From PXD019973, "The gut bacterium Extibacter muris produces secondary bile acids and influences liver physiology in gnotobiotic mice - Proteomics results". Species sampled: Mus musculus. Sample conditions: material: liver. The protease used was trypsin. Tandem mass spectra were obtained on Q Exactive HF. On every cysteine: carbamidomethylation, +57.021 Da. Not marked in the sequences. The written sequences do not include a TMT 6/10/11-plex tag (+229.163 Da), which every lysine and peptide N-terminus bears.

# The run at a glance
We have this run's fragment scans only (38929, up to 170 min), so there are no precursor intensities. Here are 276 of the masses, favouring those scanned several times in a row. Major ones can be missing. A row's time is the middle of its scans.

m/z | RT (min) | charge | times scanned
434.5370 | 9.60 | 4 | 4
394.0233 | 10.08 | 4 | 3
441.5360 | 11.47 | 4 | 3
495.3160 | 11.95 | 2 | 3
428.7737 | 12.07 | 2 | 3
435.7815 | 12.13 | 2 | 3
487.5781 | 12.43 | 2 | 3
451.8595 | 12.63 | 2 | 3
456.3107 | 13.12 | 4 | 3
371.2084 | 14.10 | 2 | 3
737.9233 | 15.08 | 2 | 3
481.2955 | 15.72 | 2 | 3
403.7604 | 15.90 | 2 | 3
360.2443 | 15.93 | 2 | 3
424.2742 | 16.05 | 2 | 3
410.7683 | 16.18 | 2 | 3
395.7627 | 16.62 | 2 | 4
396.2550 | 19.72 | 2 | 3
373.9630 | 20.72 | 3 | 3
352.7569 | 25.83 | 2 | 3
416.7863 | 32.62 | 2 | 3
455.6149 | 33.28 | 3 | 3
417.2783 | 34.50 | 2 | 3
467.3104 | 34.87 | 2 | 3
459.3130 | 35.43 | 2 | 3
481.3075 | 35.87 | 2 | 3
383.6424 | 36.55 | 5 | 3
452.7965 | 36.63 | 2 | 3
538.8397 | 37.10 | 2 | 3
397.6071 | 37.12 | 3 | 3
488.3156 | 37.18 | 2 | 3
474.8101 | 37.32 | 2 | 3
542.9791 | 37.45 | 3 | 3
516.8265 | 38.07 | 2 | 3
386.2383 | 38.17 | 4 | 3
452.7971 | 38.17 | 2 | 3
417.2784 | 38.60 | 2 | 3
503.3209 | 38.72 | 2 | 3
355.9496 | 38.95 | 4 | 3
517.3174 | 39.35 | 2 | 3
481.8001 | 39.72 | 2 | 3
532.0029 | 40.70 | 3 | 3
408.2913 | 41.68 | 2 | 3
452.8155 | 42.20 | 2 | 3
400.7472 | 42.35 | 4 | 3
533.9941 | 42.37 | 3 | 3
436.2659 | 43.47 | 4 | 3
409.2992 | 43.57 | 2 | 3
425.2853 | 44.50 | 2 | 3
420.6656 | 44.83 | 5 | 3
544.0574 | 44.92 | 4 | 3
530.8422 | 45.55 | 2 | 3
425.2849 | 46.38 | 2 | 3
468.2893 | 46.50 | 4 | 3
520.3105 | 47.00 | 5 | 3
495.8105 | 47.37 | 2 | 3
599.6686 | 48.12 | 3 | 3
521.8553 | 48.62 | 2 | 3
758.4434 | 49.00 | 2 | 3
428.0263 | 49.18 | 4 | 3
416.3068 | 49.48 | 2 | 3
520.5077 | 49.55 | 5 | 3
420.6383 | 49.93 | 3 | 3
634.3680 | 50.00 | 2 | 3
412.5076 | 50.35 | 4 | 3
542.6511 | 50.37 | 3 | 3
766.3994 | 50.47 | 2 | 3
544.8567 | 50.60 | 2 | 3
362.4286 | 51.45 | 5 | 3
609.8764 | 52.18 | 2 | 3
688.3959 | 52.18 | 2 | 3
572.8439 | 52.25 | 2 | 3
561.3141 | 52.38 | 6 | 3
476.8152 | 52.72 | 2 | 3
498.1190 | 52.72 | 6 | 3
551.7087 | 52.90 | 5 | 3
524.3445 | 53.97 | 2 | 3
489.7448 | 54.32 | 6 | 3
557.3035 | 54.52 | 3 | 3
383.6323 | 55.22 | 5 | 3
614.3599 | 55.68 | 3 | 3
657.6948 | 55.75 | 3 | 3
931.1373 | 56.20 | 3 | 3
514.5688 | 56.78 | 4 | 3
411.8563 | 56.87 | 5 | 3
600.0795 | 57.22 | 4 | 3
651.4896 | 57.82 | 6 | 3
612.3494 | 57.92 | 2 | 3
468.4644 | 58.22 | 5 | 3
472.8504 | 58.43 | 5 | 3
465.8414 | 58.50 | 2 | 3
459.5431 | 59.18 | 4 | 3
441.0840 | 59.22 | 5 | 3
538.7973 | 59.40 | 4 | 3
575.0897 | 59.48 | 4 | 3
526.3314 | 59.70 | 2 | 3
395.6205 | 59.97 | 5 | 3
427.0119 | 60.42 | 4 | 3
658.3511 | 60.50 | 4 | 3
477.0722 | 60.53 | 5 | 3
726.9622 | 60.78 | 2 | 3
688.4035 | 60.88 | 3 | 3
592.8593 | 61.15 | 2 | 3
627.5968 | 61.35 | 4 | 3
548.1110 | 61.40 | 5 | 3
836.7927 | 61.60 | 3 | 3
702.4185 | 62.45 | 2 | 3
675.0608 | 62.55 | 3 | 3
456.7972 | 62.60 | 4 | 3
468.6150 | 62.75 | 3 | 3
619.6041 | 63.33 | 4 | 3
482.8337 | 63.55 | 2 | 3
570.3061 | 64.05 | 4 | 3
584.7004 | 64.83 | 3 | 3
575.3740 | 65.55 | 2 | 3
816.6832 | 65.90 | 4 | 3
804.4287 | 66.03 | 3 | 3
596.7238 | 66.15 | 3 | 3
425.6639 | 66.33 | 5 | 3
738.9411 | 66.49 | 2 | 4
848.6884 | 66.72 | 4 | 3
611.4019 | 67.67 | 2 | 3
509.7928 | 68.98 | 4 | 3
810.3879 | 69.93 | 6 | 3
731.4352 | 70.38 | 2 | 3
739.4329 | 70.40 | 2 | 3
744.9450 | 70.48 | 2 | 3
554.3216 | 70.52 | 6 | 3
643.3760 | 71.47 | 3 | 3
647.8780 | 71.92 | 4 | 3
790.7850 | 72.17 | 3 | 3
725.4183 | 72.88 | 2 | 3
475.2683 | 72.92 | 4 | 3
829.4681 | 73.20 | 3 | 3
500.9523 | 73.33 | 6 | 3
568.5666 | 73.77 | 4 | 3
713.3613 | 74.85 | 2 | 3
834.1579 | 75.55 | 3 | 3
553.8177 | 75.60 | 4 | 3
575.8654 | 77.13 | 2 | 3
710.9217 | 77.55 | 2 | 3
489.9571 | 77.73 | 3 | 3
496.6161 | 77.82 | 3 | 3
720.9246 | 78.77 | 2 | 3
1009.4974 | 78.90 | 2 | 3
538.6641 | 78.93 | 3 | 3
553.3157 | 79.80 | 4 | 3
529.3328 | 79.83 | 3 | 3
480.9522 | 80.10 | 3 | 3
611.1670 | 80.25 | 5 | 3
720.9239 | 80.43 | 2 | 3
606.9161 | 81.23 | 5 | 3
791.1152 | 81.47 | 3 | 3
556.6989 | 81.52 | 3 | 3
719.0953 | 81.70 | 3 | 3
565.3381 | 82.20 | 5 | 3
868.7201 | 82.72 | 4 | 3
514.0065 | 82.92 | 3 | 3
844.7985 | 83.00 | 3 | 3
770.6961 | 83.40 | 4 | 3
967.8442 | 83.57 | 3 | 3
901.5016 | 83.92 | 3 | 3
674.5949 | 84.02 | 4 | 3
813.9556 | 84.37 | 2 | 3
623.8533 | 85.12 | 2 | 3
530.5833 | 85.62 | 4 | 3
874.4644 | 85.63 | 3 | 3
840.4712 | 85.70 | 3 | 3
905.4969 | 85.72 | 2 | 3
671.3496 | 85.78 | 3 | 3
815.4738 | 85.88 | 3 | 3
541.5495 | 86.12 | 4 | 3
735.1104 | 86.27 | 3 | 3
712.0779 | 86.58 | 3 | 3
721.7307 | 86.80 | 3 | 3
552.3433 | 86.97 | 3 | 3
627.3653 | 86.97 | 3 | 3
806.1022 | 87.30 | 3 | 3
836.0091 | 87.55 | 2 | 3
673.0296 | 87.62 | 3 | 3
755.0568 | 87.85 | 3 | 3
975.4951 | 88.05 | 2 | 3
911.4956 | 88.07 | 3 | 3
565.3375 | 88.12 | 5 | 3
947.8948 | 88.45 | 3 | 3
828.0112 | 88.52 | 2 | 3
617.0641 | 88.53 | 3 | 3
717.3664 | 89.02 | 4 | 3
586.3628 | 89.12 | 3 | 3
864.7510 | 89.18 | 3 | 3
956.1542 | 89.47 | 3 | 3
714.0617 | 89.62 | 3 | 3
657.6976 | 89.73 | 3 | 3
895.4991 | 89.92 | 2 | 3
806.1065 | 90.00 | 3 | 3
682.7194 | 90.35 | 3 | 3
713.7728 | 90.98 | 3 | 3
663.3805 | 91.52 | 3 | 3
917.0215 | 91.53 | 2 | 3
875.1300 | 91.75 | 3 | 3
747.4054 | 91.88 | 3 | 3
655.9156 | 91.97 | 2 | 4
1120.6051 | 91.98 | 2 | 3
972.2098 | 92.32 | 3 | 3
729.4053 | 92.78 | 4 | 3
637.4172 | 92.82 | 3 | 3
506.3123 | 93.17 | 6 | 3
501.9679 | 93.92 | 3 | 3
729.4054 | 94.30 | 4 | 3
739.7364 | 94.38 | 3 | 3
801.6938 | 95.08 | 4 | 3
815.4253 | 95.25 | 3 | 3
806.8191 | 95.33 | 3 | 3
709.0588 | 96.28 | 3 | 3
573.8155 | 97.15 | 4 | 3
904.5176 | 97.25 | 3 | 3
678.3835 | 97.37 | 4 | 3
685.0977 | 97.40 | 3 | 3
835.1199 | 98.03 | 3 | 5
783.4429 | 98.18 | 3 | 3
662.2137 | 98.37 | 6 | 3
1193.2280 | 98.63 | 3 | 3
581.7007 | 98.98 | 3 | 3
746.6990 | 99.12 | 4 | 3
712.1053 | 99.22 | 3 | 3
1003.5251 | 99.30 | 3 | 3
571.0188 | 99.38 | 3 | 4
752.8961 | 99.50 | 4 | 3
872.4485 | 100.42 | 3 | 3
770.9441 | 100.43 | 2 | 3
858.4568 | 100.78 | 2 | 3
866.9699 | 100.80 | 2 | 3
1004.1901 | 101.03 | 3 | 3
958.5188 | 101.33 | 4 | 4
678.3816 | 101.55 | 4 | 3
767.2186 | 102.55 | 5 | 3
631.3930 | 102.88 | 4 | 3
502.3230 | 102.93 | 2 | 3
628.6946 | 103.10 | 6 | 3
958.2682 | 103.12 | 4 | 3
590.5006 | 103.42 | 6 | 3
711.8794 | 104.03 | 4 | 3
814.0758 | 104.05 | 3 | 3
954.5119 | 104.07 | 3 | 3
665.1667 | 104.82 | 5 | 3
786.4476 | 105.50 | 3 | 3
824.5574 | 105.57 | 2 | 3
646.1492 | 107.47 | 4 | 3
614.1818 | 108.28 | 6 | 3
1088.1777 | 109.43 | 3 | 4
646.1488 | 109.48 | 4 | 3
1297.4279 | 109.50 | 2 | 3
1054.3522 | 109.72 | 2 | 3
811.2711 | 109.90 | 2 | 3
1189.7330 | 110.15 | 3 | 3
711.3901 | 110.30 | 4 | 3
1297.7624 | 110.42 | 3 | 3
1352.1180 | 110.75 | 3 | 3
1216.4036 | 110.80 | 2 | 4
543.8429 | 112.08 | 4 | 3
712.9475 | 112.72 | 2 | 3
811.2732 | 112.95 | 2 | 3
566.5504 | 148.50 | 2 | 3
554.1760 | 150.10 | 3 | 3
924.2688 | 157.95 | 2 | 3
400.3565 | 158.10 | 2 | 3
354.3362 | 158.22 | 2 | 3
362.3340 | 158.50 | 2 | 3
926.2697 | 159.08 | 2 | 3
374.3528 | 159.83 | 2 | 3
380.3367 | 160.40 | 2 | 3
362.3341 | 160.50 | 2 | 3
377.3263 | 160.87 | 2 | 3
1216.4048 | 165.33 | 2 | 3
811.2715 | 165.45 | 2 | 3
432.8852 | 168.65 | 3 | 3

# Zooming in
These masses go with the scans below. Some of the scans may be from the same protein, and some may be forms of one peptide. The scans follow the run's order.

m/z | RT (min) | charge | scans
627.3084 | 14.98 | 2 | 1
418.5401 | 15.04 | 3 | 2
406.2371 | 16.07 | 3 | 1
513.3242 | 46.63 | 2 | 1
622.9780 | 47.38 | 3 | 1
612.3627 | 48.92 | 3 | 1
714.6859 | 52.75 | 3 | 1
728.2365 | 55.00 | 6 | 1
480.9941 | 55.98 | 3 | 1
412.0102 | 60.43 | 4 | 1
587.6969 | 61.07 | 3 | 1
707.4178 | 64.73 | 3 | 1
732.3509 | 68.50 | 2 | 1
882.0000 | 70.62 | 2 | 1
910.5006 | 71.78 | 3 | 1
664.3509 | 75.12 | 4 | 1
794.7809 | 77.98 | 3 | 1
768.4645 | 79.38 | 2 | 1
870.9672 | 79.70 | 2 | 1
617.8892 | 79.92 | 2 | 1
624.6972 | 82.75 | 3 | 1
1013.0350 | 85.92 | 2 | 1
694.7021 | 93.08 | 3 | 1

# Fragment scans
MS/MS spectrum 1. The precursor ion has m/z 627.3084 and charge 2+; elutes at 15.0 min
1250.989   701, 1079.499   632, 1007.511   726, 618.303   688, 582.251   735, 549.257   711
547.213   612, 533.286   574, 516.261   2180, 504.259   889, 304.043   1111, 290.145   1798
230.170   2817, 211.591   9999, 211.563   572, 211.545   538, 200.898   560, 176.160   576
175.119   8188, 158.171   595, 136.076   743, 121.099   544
Peptide call: GGGDRYEDR
Estimated confidence: 99%
Competing matches: none in contention
From: Eukaryotic translation initiation factor 4B (Eif4b, Q8BGD9)
Interpreted peaks: 136.076 = immonium Y, 175.119 = y1+, 230.170 = tag ion, 290.145 = y2+, 516.261 = b4+, 582.251 = y4+, 618.303 = precursor-H2O++, 1079.499 = b8+

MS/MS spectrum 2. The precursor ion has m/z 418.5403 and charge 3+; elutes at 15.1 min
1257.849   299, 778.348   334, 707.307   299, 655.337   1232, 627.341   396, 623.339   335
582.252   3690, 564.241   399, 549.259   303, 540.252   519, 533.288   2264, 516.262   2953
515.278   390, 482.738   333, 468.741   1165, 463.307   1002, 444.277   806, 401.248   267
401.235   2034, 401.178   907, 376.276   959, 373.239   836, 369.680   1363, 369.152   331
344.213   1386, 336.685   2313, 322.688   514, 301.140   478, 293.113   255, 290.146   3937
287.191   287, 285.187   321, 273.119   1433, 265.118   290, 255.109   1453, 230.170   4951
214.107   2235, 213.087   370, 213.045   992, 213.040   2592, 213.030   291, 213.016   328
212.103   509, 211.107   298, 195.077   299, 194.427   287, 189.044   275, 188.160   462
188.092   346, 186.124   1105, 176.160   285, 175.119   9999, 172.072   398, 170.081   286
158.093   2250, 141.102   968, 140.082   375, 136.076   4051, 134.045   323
The same neutral mass as scan 1, at another charge and at about the same time. The peaks in common include that scan's b4+, y1+, y2+ and y4+.
Peptide call: GGGDRYEDR
Estimated confidence: 99%
Competing matches: none in contention
From: Eukaryotic translation initiation factor 4B (Eif4b, Q8BGD9)
Interpreted peaks: 136.076 = immonium Y, 158.093 = y1-NH3+, 175.119 = y1+, 230.170 = tag ion, 265.118 = internal-YE-CO, 273.119 = y2-NH3+, 287.191 = b1+, 290.146 = y2+, 293.113 = internal-YE, 336.685 = b5++, 344.213 = b2+, 369.680 = y5++, 373.239 = a3+, 401.178 = y3-H2O+, 401.235 = b3+, 482.738 = b7++, 516.262 = b4+, 540.252 = b8++, 564.241 = y4-H2O+, 582.252 = y4+, 655.337 = b5-NH3+

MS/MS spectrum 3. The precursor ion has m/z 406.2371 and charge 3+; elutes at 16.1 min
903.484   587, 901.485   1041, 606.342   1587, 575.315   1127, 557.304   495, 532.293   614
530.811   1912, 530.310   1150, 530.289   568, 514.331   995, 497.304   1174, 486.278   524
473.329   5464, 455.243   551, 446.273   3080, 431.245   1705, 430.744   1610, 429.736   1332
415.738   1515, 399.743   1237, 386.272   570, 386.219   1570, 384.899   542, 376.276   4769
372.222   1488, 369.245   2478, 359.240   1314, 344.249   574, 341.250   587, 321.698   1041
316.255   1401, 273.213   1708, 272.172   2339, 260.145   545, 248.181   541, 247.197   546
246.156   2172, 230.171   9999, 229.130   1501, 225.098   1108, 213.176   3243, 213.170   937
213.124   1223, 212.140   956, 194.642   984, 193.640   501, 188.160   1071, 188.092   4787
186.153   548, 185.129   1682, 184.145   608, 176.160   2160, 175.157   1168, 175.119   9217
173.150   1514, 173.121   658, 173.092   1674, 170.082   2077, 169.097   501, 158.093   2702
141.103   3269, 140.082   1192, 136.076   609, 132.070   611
Peptide call: RQQESLAR
Estimated confidence: 99%
Competing matches: none in contention
From: 2-oxoisovalerate dehydrogenase subunit alpha, mitochondrial (Bckdha, P50136)
Interpreted peaks: 158.093 = y1-NH3+, 175.119 = y1+, 193.640 = b1++, 229.130 = y2-NH3+, 230.171 = tag ion, 246.156 = y2+, 321.698 = b3++, 359.240 = y3+, 386.219 = b4++, 386.272 = b1+, 429.736 = b5++, 446.273 = y4+, 486.278 = b6++, 497.304 = b2-NH3+, 514.331 = b2+, 557.304 = y5-H2O+, 575.315 = y5+

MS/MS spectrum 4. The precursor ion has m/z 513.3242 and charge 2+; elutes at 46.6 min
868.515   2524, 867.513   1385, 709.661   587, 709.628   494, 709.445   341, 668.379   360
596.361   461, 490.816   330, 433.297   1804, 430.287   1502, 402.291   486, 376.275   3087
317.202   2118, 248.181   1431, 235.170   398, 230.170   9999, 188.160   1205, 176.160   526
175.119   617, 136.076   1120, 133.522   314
Peptide call: SLPPARR
Estimated confidence: 50%
Competing matches: something unlisted (confidence 50%)
From: Chromatin remodeling regulator CECR2 (Cecr2, E9Q2Z1), if the peptide is right
Interpreted peaks: 175.119 = y1+, 230.170 = tag ion, 317.202 = b1+, 402.291 = a2+, 430.287 = b2+, 596.361 = y5+, 709.445 = y6+

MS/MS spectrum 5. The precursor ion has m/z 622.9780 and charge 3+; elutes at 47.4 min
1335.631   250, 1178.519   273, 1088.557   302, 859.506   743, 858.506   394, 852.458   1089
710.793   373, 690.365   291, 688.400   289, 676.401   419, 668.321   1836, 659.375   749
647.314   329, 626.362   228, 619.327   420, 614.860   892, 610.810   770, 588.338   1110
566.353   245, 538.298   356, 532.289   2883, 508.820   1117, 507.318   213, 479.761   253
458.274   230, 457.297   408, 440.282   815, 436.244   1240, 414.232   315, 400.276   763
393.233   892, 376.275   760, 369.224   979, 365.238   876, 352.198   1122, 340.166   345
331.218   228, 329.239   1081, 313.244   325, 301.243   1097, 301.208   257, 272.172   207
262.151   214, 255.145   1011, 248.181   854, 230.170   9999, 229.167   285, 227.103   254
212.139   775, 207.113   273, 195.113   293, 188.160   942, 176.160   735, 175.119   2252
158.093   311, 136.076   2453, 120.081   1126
Peptide call: ARPTTDSFDDYPPR
Estimated confidence: 99%
Competing matches: none in contention
From: Eukaryotic translation initiation factor 4B (Eif4b, Q8BGD9)
Interpreted peaks: 120.081 = immonium F, 136.076 = immonium Y, 158.093 = y1-NH3+, 175.119 = y1+, 230.170 = tag ion, 255.145 = y2-NH3+, 272.172 = y2+, 301.208 = b1+, 352.198 = y3-NH3+, 369.224 = y3+, 436.244 = b6++, 440.282 = b2-NH3+, 479.761 = b7++, 532.289 = y4+, 610.810 = b9++, 647.314 = y5+, 668.321 = b10++, 1088.557 = b8-NH3+, 1335.631 = b10+

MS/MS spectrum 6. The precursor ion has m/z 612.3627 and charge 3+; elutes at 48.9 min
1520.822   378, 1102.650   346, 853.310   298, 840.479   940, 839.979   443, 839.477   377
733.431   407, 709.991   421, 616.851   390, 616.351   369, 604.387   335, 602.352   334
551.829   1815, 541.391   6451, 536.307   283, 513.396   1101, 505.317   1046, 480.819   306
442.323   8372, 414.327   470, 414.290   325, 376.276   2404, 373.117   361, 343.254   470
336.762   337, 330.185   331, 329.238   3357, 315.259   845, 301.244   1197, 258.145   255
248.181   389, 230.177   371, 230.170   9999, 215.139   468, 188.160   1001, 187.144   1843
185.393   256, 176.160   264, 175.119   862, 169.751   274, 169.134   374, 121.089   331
Peptide call: LKGTEDEVEK
Estimated confidence: 90%
Competing matches: none in contention
From: Tropomyosin beta chain (Tpm2, P58774)
Interpreted peaks: 230.170 = tag ion, 315.259 = a1+, 343.254 = b1+, 376.276 = y1+, 505.317 = y2+, 551.829 = b6++, 604.387 = y3+, 616.351 = b7++, 616.851 = b7++ isotope, 733.431 = y4+, 1102.650 = b6+

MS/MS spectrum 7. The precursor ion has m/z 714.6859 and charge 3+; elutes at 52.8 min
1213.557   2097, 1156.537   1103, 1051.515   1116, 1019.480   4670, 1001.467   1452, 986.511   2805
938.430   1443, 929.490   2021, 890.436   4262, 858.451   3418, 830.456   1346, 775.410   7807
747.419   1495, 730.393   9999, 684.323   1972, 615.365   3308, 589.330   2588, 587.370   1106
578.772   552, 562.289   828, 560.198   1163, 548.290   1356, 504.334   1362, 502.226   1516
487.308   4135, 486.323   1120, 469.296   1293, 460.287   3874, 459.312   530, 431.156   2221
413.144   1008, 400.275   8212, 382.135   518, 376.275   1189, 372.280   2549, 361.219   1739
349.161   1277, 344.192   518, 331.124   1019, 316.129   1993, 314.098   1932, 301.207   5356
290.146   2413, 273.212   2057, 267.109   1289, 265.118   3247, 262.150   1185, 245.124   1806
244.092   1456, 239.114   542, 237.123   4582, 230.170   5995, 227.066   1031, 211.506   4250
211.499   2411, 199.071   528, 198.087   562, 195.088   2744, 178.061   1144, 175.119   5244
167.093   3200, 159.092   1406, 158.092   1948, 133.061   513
Peptide call: AVSQDQAGHEDWEVVSR
Estimated confidence: 99%
Competing matches: none in contention
From: Starch-binding domain-containing protein 1 (Stbd1, Q8C7E7)
Interpreted peaks: 158.092 = y1-NH3+, 159.092 = immonium W, 167.093 = internal-GH-CO, 175.119 = y1+, 195.088 = internal-GH, 230.170 = tag ion, 239.114 = internal-HE-CO, 244.092 = internal-QD, 245.124 = y2-NH3+, 262.150 = y2+, 267.109 = internal-HE, 273.212 = a1+, 301.207 = b1+, 316.129 = internal-WE, 331.124 = internal-SQD, 344.192 = y3-NH3+, 361.219 = y3+, 372.280 = a2+, 382.135 = internal-HED, 400.275 = b2+, 413.144 = internal-EDW-H2O, 431.156 = internal-EDW, 459.312 = a3+, 460.287 = y4+, 469.296 = b3-H2O+, 487.308 = b3+, 560.198 = internal-EDWE, 562.289 = b9++, 578.772 = y9++, 587.370 = a4+, 589.330 = y5+, 615.365 = b4+, 684.323 = b11++, 730.393 = b5+, 775.410 = y6+, 830.456 = a6+, 858.451 = b6+, 890.436 = y7+, 929.490 = b7+, 986.511 = b8+, 1001.467 = y8-H2O+, 1019.480 = y8+, 1156.537 = y9+, 1213.557 = y10+

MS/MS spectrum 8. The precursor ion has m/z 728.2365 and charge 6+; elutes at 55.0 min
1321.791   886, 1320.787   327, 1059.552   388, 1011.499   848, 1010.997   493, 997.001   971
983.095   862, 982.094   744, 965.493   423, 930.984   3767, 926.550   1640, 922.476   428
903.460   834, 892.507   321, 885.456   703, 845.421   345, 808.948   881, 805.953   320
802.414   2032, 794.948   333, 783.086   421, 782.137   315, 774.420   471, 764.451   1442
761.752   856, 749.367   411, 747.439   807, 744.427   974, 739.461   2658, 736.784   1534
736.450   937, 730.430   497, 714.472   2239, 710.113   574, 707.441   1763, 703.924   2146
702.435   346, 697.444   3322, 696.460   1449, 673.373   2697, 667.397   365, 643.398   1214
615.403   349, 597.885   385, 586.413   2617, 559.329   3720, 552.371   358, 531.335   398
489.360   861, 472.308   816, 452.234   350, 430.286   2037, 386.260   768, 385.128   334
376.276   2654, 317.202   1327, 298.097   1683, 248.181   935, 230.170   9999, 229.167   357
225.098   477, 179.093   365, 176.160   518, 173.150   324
Peptide call: SLENETLNKEEDCHSPTSKPPKPDQPLK
Estimated confidence: 99%
Competing matches: none in contention
From: Eukaryotic translation initiation factor 4B (Eif4b, Q8BGD9)
Interpreted peaks: 225.098 = internal-HS, 230.170 = tag ion, 298.097 = internal-CH, 317.202 = b1+, 376.276 = y1+, 385.128 = internal-CHS, 430.286 = b2+, 472.308 = internal-NK, 489.360 = y2+, 531.335 = a3+, 552.371 = internal-KPP, 559.329 = b3+, 586.413 = y3+, 643.398 = internal-PTSK, 667.397 = internal-PKPD, 673.373 = b4+, 696.460 = y4-H2O+, 697.444 = y4-NH3+, 707.441 = y13+++, 714.472 = y4+, 736.450 = y14+++, 736.784 = y14+++ isotope, 739.461 = y9++, 744.427 = b9++, 764.451 = internal-PPKPD, 774.420 = a5+, 782.137 = y15+++, 802.414 = b5+, 808.948 = b10++, 885.456 = b6-H2O+, 892.507 = internal-PPKPDQ, 903.460 = b6+, 922.476 = b12-NH3++, 926.550 = y6+, 930.984 = b12++, 1010.997 = b13++, 1011.499 = b13++ isotope

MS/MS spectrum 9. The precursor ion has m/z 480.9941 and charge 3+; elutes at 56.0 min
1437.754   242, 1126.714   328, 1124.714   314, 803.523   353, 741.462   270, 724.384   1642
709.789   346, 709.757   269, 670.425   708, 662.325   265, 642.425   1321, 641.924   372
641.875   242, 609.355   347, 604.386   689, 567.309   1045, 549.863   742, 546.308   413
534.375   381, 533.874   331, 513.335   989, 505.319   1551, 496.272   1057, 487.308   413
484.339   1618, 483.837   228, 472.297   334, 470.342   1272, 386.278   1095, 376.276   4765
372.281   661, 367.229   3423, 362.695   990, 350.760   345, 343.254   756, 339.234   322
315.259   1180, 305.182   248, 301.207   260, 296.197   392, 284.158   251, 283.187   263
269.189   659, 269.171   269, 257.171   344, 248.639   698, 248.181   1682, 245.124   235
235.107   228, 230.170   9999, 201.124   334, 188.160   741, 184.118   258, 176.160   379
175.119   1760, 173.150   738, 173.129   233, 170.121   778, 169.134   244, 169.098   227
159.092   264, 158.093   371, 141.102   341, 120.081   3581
Peptide call: IKAPVVLSR
Estimated confidence: 99%
Competing matches: none in contention
From: Urocanate hydratase (Uroc1, Q8VC12)
Interpreted peaks: 158.093 = y1-NH3+, 175.119 = y1+, 230.170 = tag ion, 245.124 = y2-NH3+, 315.259 = a1+, 343.254 = b1+, 350.760 = b2++, 386.278 = b3++, 484.339 = b5++, 533.874 = b6++, 534.375 = b6++ isotope, 549.863 = y8++, 670.425 = y6+, 741.462 = y7+

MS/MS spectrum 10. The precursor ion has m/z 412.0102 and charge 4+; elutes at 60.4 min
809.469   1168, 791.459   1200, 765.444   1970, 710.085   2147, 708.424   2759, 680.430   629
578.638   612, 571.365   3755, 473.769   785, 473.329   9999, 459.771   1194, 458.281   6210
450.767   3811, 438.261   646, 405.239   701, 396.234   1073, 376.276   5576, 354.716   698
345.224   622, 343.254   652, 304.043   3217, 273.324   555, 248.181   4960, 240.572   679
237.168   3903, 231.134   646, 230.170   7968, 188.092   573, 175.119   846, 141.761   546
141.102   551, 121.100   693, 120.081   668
Peptide call: IDIHTHILPK
Estimated confidence: 99%
Competing matches: none in contention
From: 2-amino-3-carboxymuconate-6-semialdehyde decarboxylase (Acmsd, Q8R519)
Interpreted peaks: 230.170 = tag ion, 237.168 = y2++, 343.254 = b1+, 354.716 = b4++, 376.276 = y1+, 396.234 = b5-H2O++, 405.239 = b5++, 458.281 = b2+, 473.329 = y2+, 473.769 = b6++, 571.365 = b3+, 680.430 = a4+, 708.424 = b4+, 791.459 = b5-H2O+, 809.469 = b5+

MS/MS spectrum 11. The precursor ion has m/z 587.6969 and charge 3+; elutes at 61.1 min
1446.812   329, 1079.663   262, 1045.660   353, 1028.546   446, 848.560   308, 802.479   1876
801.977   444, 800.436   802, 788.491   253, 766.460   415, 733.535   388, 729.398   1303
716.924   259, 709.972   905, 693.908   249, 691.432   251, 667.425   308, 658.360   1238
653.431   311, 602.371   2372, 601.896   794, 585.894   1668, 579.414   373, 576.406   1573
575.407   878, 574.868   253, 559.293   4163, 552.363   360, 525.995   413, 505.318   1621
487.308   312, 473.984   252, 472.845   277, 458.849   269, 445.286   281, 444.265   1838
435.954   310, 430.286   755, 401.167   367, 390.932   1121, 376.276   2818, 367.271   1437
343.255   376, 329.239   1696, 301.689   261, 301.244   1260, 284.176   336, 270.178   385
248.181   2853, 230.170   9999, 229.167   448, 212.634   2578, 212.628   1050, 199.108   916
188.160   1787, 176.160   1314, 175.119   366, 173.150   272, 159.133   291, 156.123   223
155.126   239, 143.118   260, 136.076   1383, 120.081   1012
Peptide call: VDDVAALDKK
Estimated confidence: 99%
Competing matches: none in contention
From: Glycogen phosphorylase, liver form (Pygl, Q9ET01)
Interpreted peaks: 230.170 = tag ion, 301.244 = a1+, 329.239 = b1+, 367.271 = y2++, 376.276 = y1+, 401.167 = internal-DDVA, 444.265 = b2+, 552.363 = y6++, 559.293 = b3+, 601.896 = y7++, 658.360 = b4+, 716.924 = y9++, 729.398 = b5+, 733.535 = y2+, 800.436 = b6+, 848.560 = y3+, 1028.546 = b8+

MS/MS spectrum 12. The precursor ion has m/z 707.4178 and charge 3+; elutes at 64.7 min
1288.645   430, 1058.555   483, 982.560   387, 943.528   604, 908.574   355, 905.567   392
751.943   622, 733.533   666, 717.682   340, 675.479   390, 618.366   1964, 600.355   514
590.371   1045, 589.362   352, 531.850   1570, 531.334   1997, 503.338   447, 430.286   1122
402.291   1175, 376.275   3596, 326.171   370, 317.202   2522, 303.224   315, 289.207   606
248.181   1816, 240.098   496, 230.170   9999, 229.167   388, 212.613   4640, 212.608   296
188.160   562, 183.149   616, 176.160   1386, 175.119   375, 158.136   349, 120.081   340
Peptide call: SLTSPLDDTEVKK
Estimated confidence: 99%
Competing matches: none in contention
From: Vesicle-associated membrane protein-associated protein B (Vapb, Q9QY76)
Interpreted peaks: 230.170 = tag ion, 289.207 = a1+, 317.202 = b1+, 326.171 = internal-PLD, 376.275 = y1+, 402.291 = a2+, 430.286 = b2+, 503.338 = a3+, 531.334 = b3+, 531.850 = y5++, 589.362 = y6++, 590.371 = a4+, 600.355 = b4-H2O+, 618.366 = b4+, 733.533 = y2+, 751.943 = y9++, 943.528 = b7+, 1058.555 = b8+, 1288.645 = b10+

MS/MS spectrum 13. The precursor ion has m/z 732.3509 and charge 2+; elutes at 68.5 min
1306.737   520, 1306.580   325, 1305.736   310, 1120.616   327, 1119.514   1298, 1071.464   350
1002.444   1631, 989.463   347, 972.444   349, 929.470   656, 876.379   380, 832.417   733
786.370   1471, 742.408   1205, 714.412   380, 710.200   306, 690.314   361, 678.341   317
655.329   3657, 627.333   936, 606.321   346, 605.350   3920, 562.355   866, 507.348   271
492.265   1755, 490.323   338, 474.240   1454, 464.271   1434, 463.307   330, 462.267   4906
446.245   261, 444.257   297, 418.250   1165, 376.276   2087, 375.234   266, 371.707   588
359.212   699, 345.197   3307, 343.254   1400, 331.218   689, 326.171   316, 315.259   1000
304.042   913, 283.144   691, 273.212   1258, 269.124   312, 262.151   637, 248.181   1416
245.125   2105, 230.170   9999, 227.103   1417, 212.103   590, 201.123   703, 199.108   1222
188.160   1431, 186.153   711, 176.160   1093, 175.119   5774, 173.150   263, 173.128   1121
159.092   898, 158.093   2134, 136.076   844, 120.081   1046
Peptide call: DFYMTDSISR
Estimated confidence: 90%
Competing matches: none in contention
From: NADH-ubiquinone oxidoreductase 75 kDa subunit, mitochondrial (Ndufs1, Q91VD9)
Interpreted peaks: 120.081 = immonium F, 136.076 = immonium Y, 158.093 = y1-NH3+, 173.128 = internal-SI-CO, 175.119 = y1+, 201.123 = internal-SI, 230.170 = tag ion, 245.125 = y2-NH3+, 262.151 = y2+, 345.197 = b1+, 375.234 = y3+, 444.257 = y4-H2O+, 462.267 = y4+, 464.271 = a2+, 492.265 = b2+, 627.333 = a3+, 655.329 = b3+, 678.341 = y6+, 786.370 = b4+, 972.444 = y8+, 1002.444 = b6+, 1071.464 = b7-H2O+, 1119.514 = y9+
Apparently also in the isolation window: LFDHPEVPTPPESASVSR [z=3] - 490.323 = b2+, 605.350 = b3+, 606.321 = y6+, 742.408 = b4+, 832.417 = y8+, 929.470 = y9+

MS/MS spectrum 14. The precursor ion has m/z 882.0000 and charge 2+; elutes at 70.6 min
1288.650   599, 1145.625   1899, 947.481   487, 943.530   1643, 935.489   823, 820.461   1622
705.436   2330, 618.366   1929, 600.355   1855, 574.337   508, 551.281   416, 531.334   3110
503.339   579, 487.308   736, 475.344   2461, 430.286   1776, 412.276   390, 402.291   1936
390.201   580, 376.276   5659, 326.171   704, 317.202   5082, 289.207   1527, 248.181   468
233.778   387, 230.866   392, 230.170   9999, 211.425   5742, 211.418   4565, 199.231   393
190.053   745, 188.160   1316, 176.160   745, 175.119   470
Compared with scan 12, this peptide measures about 357.25 Da lighter. Recurring here: that scan's b1+, b2+, b3+, b4+, b7+, b10+ and y1+.
Peptide call: SLTSPLDDTEVK
Estimated confidence: 99%
Competing matches: none in contention
From: Vesicle-associated membrane protein-associated protein B (Vapb, Q9QY76)
Interpreted peaks: 230.170 = tag ion, 289.207 = a1+, 317.202 = b1+, 326.171 = internal-PLD, 376.276 = y1+, 402.291 = a2+, 412.276 = b2-H2O+, 430.286 = b2+, 475.344 = y2+, 503.339 = a3+, 531.334 = b3+, 600.355 = b4-H2O+, 618.366 = b4+, 705.436 = y4+, 820.461 = y5+, 935.489 = y6+, 943.530 = b7+, 1145.625 = y8+, 1288.650 = b10+

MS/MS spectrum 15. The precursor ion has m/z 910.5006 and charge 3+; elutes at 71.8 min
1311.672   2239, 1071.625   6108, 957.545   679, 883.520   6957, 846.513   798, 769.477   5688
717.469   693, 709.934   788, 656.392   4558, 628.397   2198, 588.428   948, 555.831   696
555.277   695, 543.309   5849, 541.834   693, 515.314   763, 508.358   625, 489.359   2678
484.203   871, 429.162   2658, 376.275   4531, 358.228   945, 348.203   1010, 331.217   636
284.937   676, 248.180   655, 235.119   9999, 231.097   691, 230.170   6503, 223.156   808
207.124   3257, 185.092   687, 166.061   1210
Peptide call: QGQIINPSEDPHLPQEEVLK
Estimated confidence: 99%
Competing matches: none in contention
From: 2-oxoisovalerate dehydrogenase subunit alpha, mitochondrial (Bckdha, P50136)
Interpreted peaks: 185.092 = internal-PS, 207.124 = internal-PH-CO, 230.170 = tag ion, 235.119 = internal-PH, 348.203 = internal-PHL, 358.228 = b1+, 376.275 = y1+, 429.162 = internal-PSED, 484.203 = internal-PQEE, 489.359 = y2+, 515.314 = a3+, 543.309 = b3+, 588.428 = y3+, 628.397 = a4+, 656.392 = b4+, 717.469 = y4+, 769.477 = b5+, 846.513 = y5+, 883.520 = b6+, 957.545 = y6-NH3+, 1071.625 = y7+, 1311.672 = b10+

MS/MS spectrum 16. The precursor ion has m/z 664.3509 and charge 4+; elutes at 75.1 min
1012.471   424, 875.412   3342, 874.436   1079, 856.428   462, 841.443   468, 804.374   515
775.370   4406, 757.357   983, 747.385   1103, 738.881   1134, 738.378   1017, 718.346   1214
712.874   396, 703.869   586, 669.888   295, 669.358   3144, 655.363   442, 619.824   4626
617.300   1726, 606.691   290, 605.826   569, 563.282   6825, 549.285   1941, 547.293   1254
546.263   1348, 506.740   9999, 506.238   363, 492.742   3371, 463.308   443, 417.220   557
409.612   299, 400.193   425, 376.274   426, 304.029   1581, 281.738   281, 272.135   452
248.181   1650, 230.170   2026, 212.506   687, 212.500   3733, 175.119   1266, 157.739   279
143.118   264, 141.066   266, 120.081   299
Peptide call: STEPCAHLLVSSIGVVGTAEQNR
Estimated confidence: 99%
Competing matches: none in contention
From: D-dopachrome decarboxylase (Ddt, O35215)
Interpreted peaks: 175.119 = y1+, 230.170 = tag ion, 272.135 = y2-NH3+, 400.193 = y3-NH3+, 417.220 = y3+, 506.740 = b7++, 546.263 = y4+, 547.293 = b3+, 563.282 = b8++, 617.300 = y5+, 619.824 = b9++, 669.358 = b10++, 703.869 = b11-H2O++, 712.874 = b11++, 718.346 = y6+, 747.385 = b12-H2O++, 757.357 = y7-H2O+, 775.370 = y7+, 804.374 = b5+, 841.443 = b14++, 856.428 = y8-H2O+, 874.436 = y8+, 875.412 = b6+, 1012.471 = b7+

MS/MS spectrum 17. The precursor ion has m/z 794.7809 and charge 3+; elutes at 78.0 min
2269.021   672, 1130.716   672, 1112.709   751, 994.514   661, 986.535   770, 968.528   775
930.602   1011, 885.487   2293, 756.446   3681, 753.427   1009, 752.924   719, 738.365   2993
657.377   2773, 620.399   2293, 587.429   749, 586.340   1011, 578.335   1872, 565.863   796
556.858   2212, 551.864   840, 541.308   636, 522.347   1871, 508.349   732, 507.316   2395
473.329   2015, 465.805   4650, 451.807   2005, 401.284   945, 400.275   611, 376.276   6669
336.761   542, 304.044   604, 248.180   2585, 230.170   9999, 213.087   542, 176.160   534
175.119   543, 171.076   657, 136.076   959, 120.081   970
Peptide call: KLTELSMQDEELMK
Estimated confidence: 99%
Competing matches: none in contention
From: Mitochondrial import inner membrane translocase subunit Tim10 (Timm10, P62073)
Interpreted peaks: 230.170 = tag ion, 376.276 = y1+, 401.284 = b3++, 465.805 = b4++, 507.316 = y2+, 522.347 = b5++, 556.858 = b6-H2O++, 565.863 = b6++, 587.429 = b1+, 620.399 = y3+, 752.924 = b9++, 753.427 = b9++ isotope, 930.602 = b4+, 1112.709 = b6-H2O+, 1130.716 = b6+

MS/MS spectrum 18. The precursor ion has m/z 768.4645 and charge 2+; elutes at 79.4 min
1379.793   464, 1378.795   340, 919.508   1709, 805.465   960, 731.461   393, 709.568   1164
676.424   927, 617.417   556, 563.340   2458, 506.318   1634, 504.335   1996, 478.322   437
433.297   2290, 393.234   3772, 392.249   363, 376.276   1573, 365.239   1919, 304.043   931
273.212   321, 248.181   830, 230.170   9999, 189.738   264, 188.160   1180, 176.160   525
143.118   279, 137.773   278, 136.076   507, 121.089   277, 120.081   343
Peptide call: YLGIENLAGK
Estimated confidence: 99%
Competing matches: none in contention
From: Urocanate hydratase (Uroc1, Q8VC12)
Interpreted peaks: 136.076 = immonium Y, 230.170 = tag ion, 365.239 = a1+, 376.276 = y1+, 393.234 = b1+, 433.297 = y2+, 478.322 = a2+, 504.335 = y3+, 506.318 = b2+, 563.340 = b3+, 617.417 = y4+, 676.424 = b4+, 731.461 = y5+, 805.465 = b5+, 919.508 = b6+

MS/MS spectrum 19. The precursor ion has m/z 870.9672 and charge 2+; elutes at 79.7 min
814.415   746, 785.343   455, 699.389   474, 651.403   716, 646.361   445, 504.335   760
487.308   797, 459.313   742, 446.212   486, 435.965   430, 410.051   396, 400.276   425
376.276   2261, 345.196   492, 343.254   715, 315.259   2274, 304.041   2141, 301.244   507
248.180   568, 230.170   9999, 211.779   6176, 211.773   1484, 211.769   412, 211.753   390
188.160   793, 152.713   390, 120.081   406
Peptide call: LGSPDDEFFQK
Estimated confidence: 99%
Competing matches: none in contention
From: Syntaxin-4 (Stx4, P70452)
Interpreted peaks: 120.081 = immonium F, 230.170 = tag ion, 315.259 = a1+, 343.254 = b1+, 376.276 = y1+, 400.276 = b2+, 459.313 = a3+, 487.308 = b3+, 504.335 = y2+, 651.403 = y3+, 699.389 = b5+, 814.415 = b6+

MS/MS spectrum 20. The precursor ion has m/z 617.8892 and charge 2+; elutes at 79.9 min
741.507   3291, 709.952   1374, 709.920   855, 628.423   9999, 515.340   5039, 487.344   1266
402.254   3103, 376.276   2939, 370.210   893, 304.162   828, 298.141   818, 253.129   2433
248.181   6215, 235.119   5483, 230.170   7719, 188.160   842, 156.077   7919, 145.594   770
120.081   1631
Peptide call: ATLLLIQPH
Estimated confidence: 99%
Competing matches: none in contention
From: Angiotensinogen (Agt, P11859)
Interpreted peaks: 156.077 = y1+, 230.170 = tag ion, 235.119 = y2-H2O+, 253.129 = y2+, 402.254 = b2+, 487.344 = a3+, 515.340 = b3+, 628.423 = b4+, 741.507 = b5+

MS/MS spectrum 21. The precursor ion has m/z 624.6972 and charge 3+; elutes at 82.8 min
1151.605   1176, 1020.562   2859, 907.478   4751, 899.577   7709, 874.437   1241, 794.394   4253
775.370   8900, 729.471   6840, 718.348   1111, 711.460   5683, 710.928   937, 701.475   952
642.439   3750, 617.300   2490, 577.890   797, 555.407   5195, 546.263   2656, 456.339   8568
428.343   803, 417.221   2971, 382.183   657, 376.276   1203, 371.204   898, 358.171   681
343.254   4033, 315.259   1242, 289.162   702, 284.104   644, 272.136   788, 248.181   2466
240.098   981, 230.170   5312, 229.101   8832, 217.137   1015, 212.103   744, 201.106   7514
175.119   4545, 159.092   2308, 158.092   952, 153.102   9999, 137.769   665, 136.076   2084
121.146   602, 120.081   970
Relative to scan 16, this peptide measures about 782.30 Da lighter. The peaks in common include that scan's y1+, y3+, y4+, y5+, y6+, y7+ and y8+.
Peptide call: LLVSSIGVVGTAEQNR
Estimated confidence: 99%
Competing matches: none in contention
From: D-dopachrome decarboxylase (Ddt, O35215)
Interpreted peaks: 158.092 = y1-NH3+, 175.119 = y1+, 230.170 = tag ion, 272.136 = y2-NH3+, 289.162 = y2+, 315.259 = a1+, 343.254 = b1+, 417.221 = y3+, 428.343 = a2+, 456.339 = b2+, 546.263 = y4+, 555.407 = b3+, 617.300 = y5+, 642.439 = b4+, 701.475 = a5+, 711.460 = b5-H2O+, 718.348 = y6+, 729.471 = b5+, 775.370 = y7+, 874.437 = y8+, 899.577 = b7+

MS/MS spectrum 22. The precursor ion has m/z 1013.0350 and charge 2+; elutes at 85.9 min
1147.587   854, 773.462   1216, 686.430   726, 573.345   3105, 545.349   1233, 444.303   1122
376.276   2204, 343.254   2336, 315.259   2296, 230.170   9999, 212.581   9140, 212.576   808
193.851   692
Relative to scan 17, this peptide measures about 357.27 Da lighter. The peaks in common include scan 17's y1+. Shifted by that mass: that scan's b4+ to 573.345 (b3+ here), b6+ to 773.462 (b5+ here).
Peptide call: LTELSMQDEELMK
Estimated confidence: 99%
Competing matches: none in contention
From: Mitochondrial import inner membrane translocase subunit Tim10 (Timm10, P62073)
Interpreted peaks: 230.170 = tag ion, 315.259 = a1+, 343.254 = b1+, 376.276 = y1+, 444.303 = b2+, 545.349 = a3+, 573.345 = b3+, 686.430 = b4+, 773.462 = b5+, 1147.587 = b8+

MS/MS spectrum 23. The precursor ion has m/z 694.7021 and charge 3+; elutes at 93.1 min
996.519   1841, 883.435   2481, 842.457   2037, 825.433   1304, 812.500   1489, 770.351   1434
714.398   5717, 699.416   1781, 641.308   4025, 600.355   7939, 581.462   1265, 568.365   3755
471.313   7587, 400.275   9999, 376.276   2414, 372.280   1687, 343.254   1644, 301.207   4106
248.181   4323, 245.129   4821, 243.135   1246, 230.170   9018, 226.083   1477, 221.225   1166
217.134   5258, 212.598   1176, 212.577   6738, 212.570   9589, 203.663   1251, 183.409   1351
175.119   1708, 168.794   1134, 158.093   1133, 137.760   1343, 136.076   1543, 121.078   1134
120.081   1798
Peptide call: AVAENQPFLIEAMTYR
Estimated confidence: 99%
Competing matches: none in contention
From: 2-oxoisovalerate dehydrogenase subunit alpha, mitochondrial (Bckdha, P50136)
Interpreted peaks: 120.081 = immonium F, 136.076 = immonium Y, 158.093 = y1-NH3+, 175.119 = y1+, 217.134 = internal-PF-CO, 230.170 = tag ion, 243.135 = internal-IE, 245.129 = internal-PF, 301.207 = b1+, 372.280 = a2+, 400.275 = b2+, 471.313 = b3+, 600.355 = b4+, 641.308 = y5+, 714.398 = b5+, 770.351 = y6+, 825.433 = b6-NH3+, 842.457 = b6+, 883.435 = y7+, 996.519 = y8+

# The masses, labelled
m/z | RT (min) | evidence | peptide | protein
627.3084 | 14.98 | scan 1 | GGGDRYEDR | Eif4b
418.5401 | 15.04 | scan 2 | GGGDRYEDR | Eif4b
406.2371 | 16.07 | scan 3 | RQQESLAR | Bckdha
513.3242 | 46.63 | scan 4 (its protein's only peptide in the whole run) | SLPPARR (uncertain) | Cecr2, if the peptide is right (rests on one peptide)
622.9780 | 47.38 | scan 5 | ARPTTDSFDDYPPR | Eif4b
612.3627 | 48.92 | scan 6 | LKGTEDEVEK | Tpm2
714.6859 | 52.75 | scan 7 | AVSQDQAGHEDWEVVSR | Stbd1
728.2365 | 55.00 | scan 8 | SLENETLNKEEDCHSPTSKPPKPDQPLK | Eif4b
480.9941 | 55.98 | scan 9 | IKAPVVLSR | Uroc1
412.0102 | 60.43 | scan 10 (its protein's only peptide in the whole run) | IDIHTHILPK | Acmsd (rests on one peptide)
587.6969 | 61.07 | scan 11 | VDDVAALDKK | Pygl
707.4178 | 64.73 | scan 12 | SLTSPLDDTEVKK | Vapb
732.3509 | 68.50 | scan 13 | DFYMTDSISR | Ndufs1
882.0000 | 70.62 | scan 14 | SLTSPLDDTEVK | Vapb
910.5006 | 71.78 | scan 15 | QGQIINPSEDPHLPQEEVLK | Bckdha
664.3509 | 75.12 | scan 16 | STEPCAHLLVSSIGVVGTAEQNR | Ddt
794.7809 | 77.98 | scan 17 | KLTELSMQDEELMK | Timm10
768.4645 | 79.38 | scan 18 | YLGIENLAGK | Uroc1
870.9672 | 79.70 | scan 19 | LGSPDDEFFQK | Stx4
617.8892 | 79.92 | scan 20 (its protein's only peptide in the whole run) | ATLLLIQPH | Agt (rests on one peptide)
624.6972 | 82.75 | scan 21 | LLVSSIGVVGTAEQNR | Ddt
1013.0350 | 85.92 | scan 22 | LTELSMQDEELMK | Timm10
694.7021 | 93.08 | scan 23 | AVAENQPFLIEAMTYR | Bckdha

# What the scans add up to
- Scans 1, 2, 5 and 8: 3 peptides of Eukaryotic translation initiation factor 4B (Eif4b, Q8BGD9). These scans cover residues 201-214, 293-301 and 445-472 of its 611 residues.
- Scans 3, 15 and 23: 3 peptides of 2-oxoisovalerate dehydrogenase subunit alpha, mitochondrial (Bckdha, P50136). These scans cover residues 82-101, 314-329 and 419-426 of its 442 residues.
- Scans 9 and 18: 2 peptides of Urocanate hydratase (Uroc1, Q8VC12). These scans cover residues 233-242 and 535-543 of its 676 residues.
- Scans 12 and 14: 2 peptides of Vesicle-associated membrane protein-associated protein B (Vapb, Q9QY76). These scans cover residues 156-168 of its 243 residues.
- Scans 16 and 21: 2 peptides of D-dopachrome decarboxylase (Ddt, O35215). These scans cover residues 53-75 of its 118 residues.
- Scans 17 and 22: 2 peptides of Mitochondrial import inner membrane translocase subunit Tim10 (Timm10, P62073). These scans cover residues 68-81 of its 90 residues.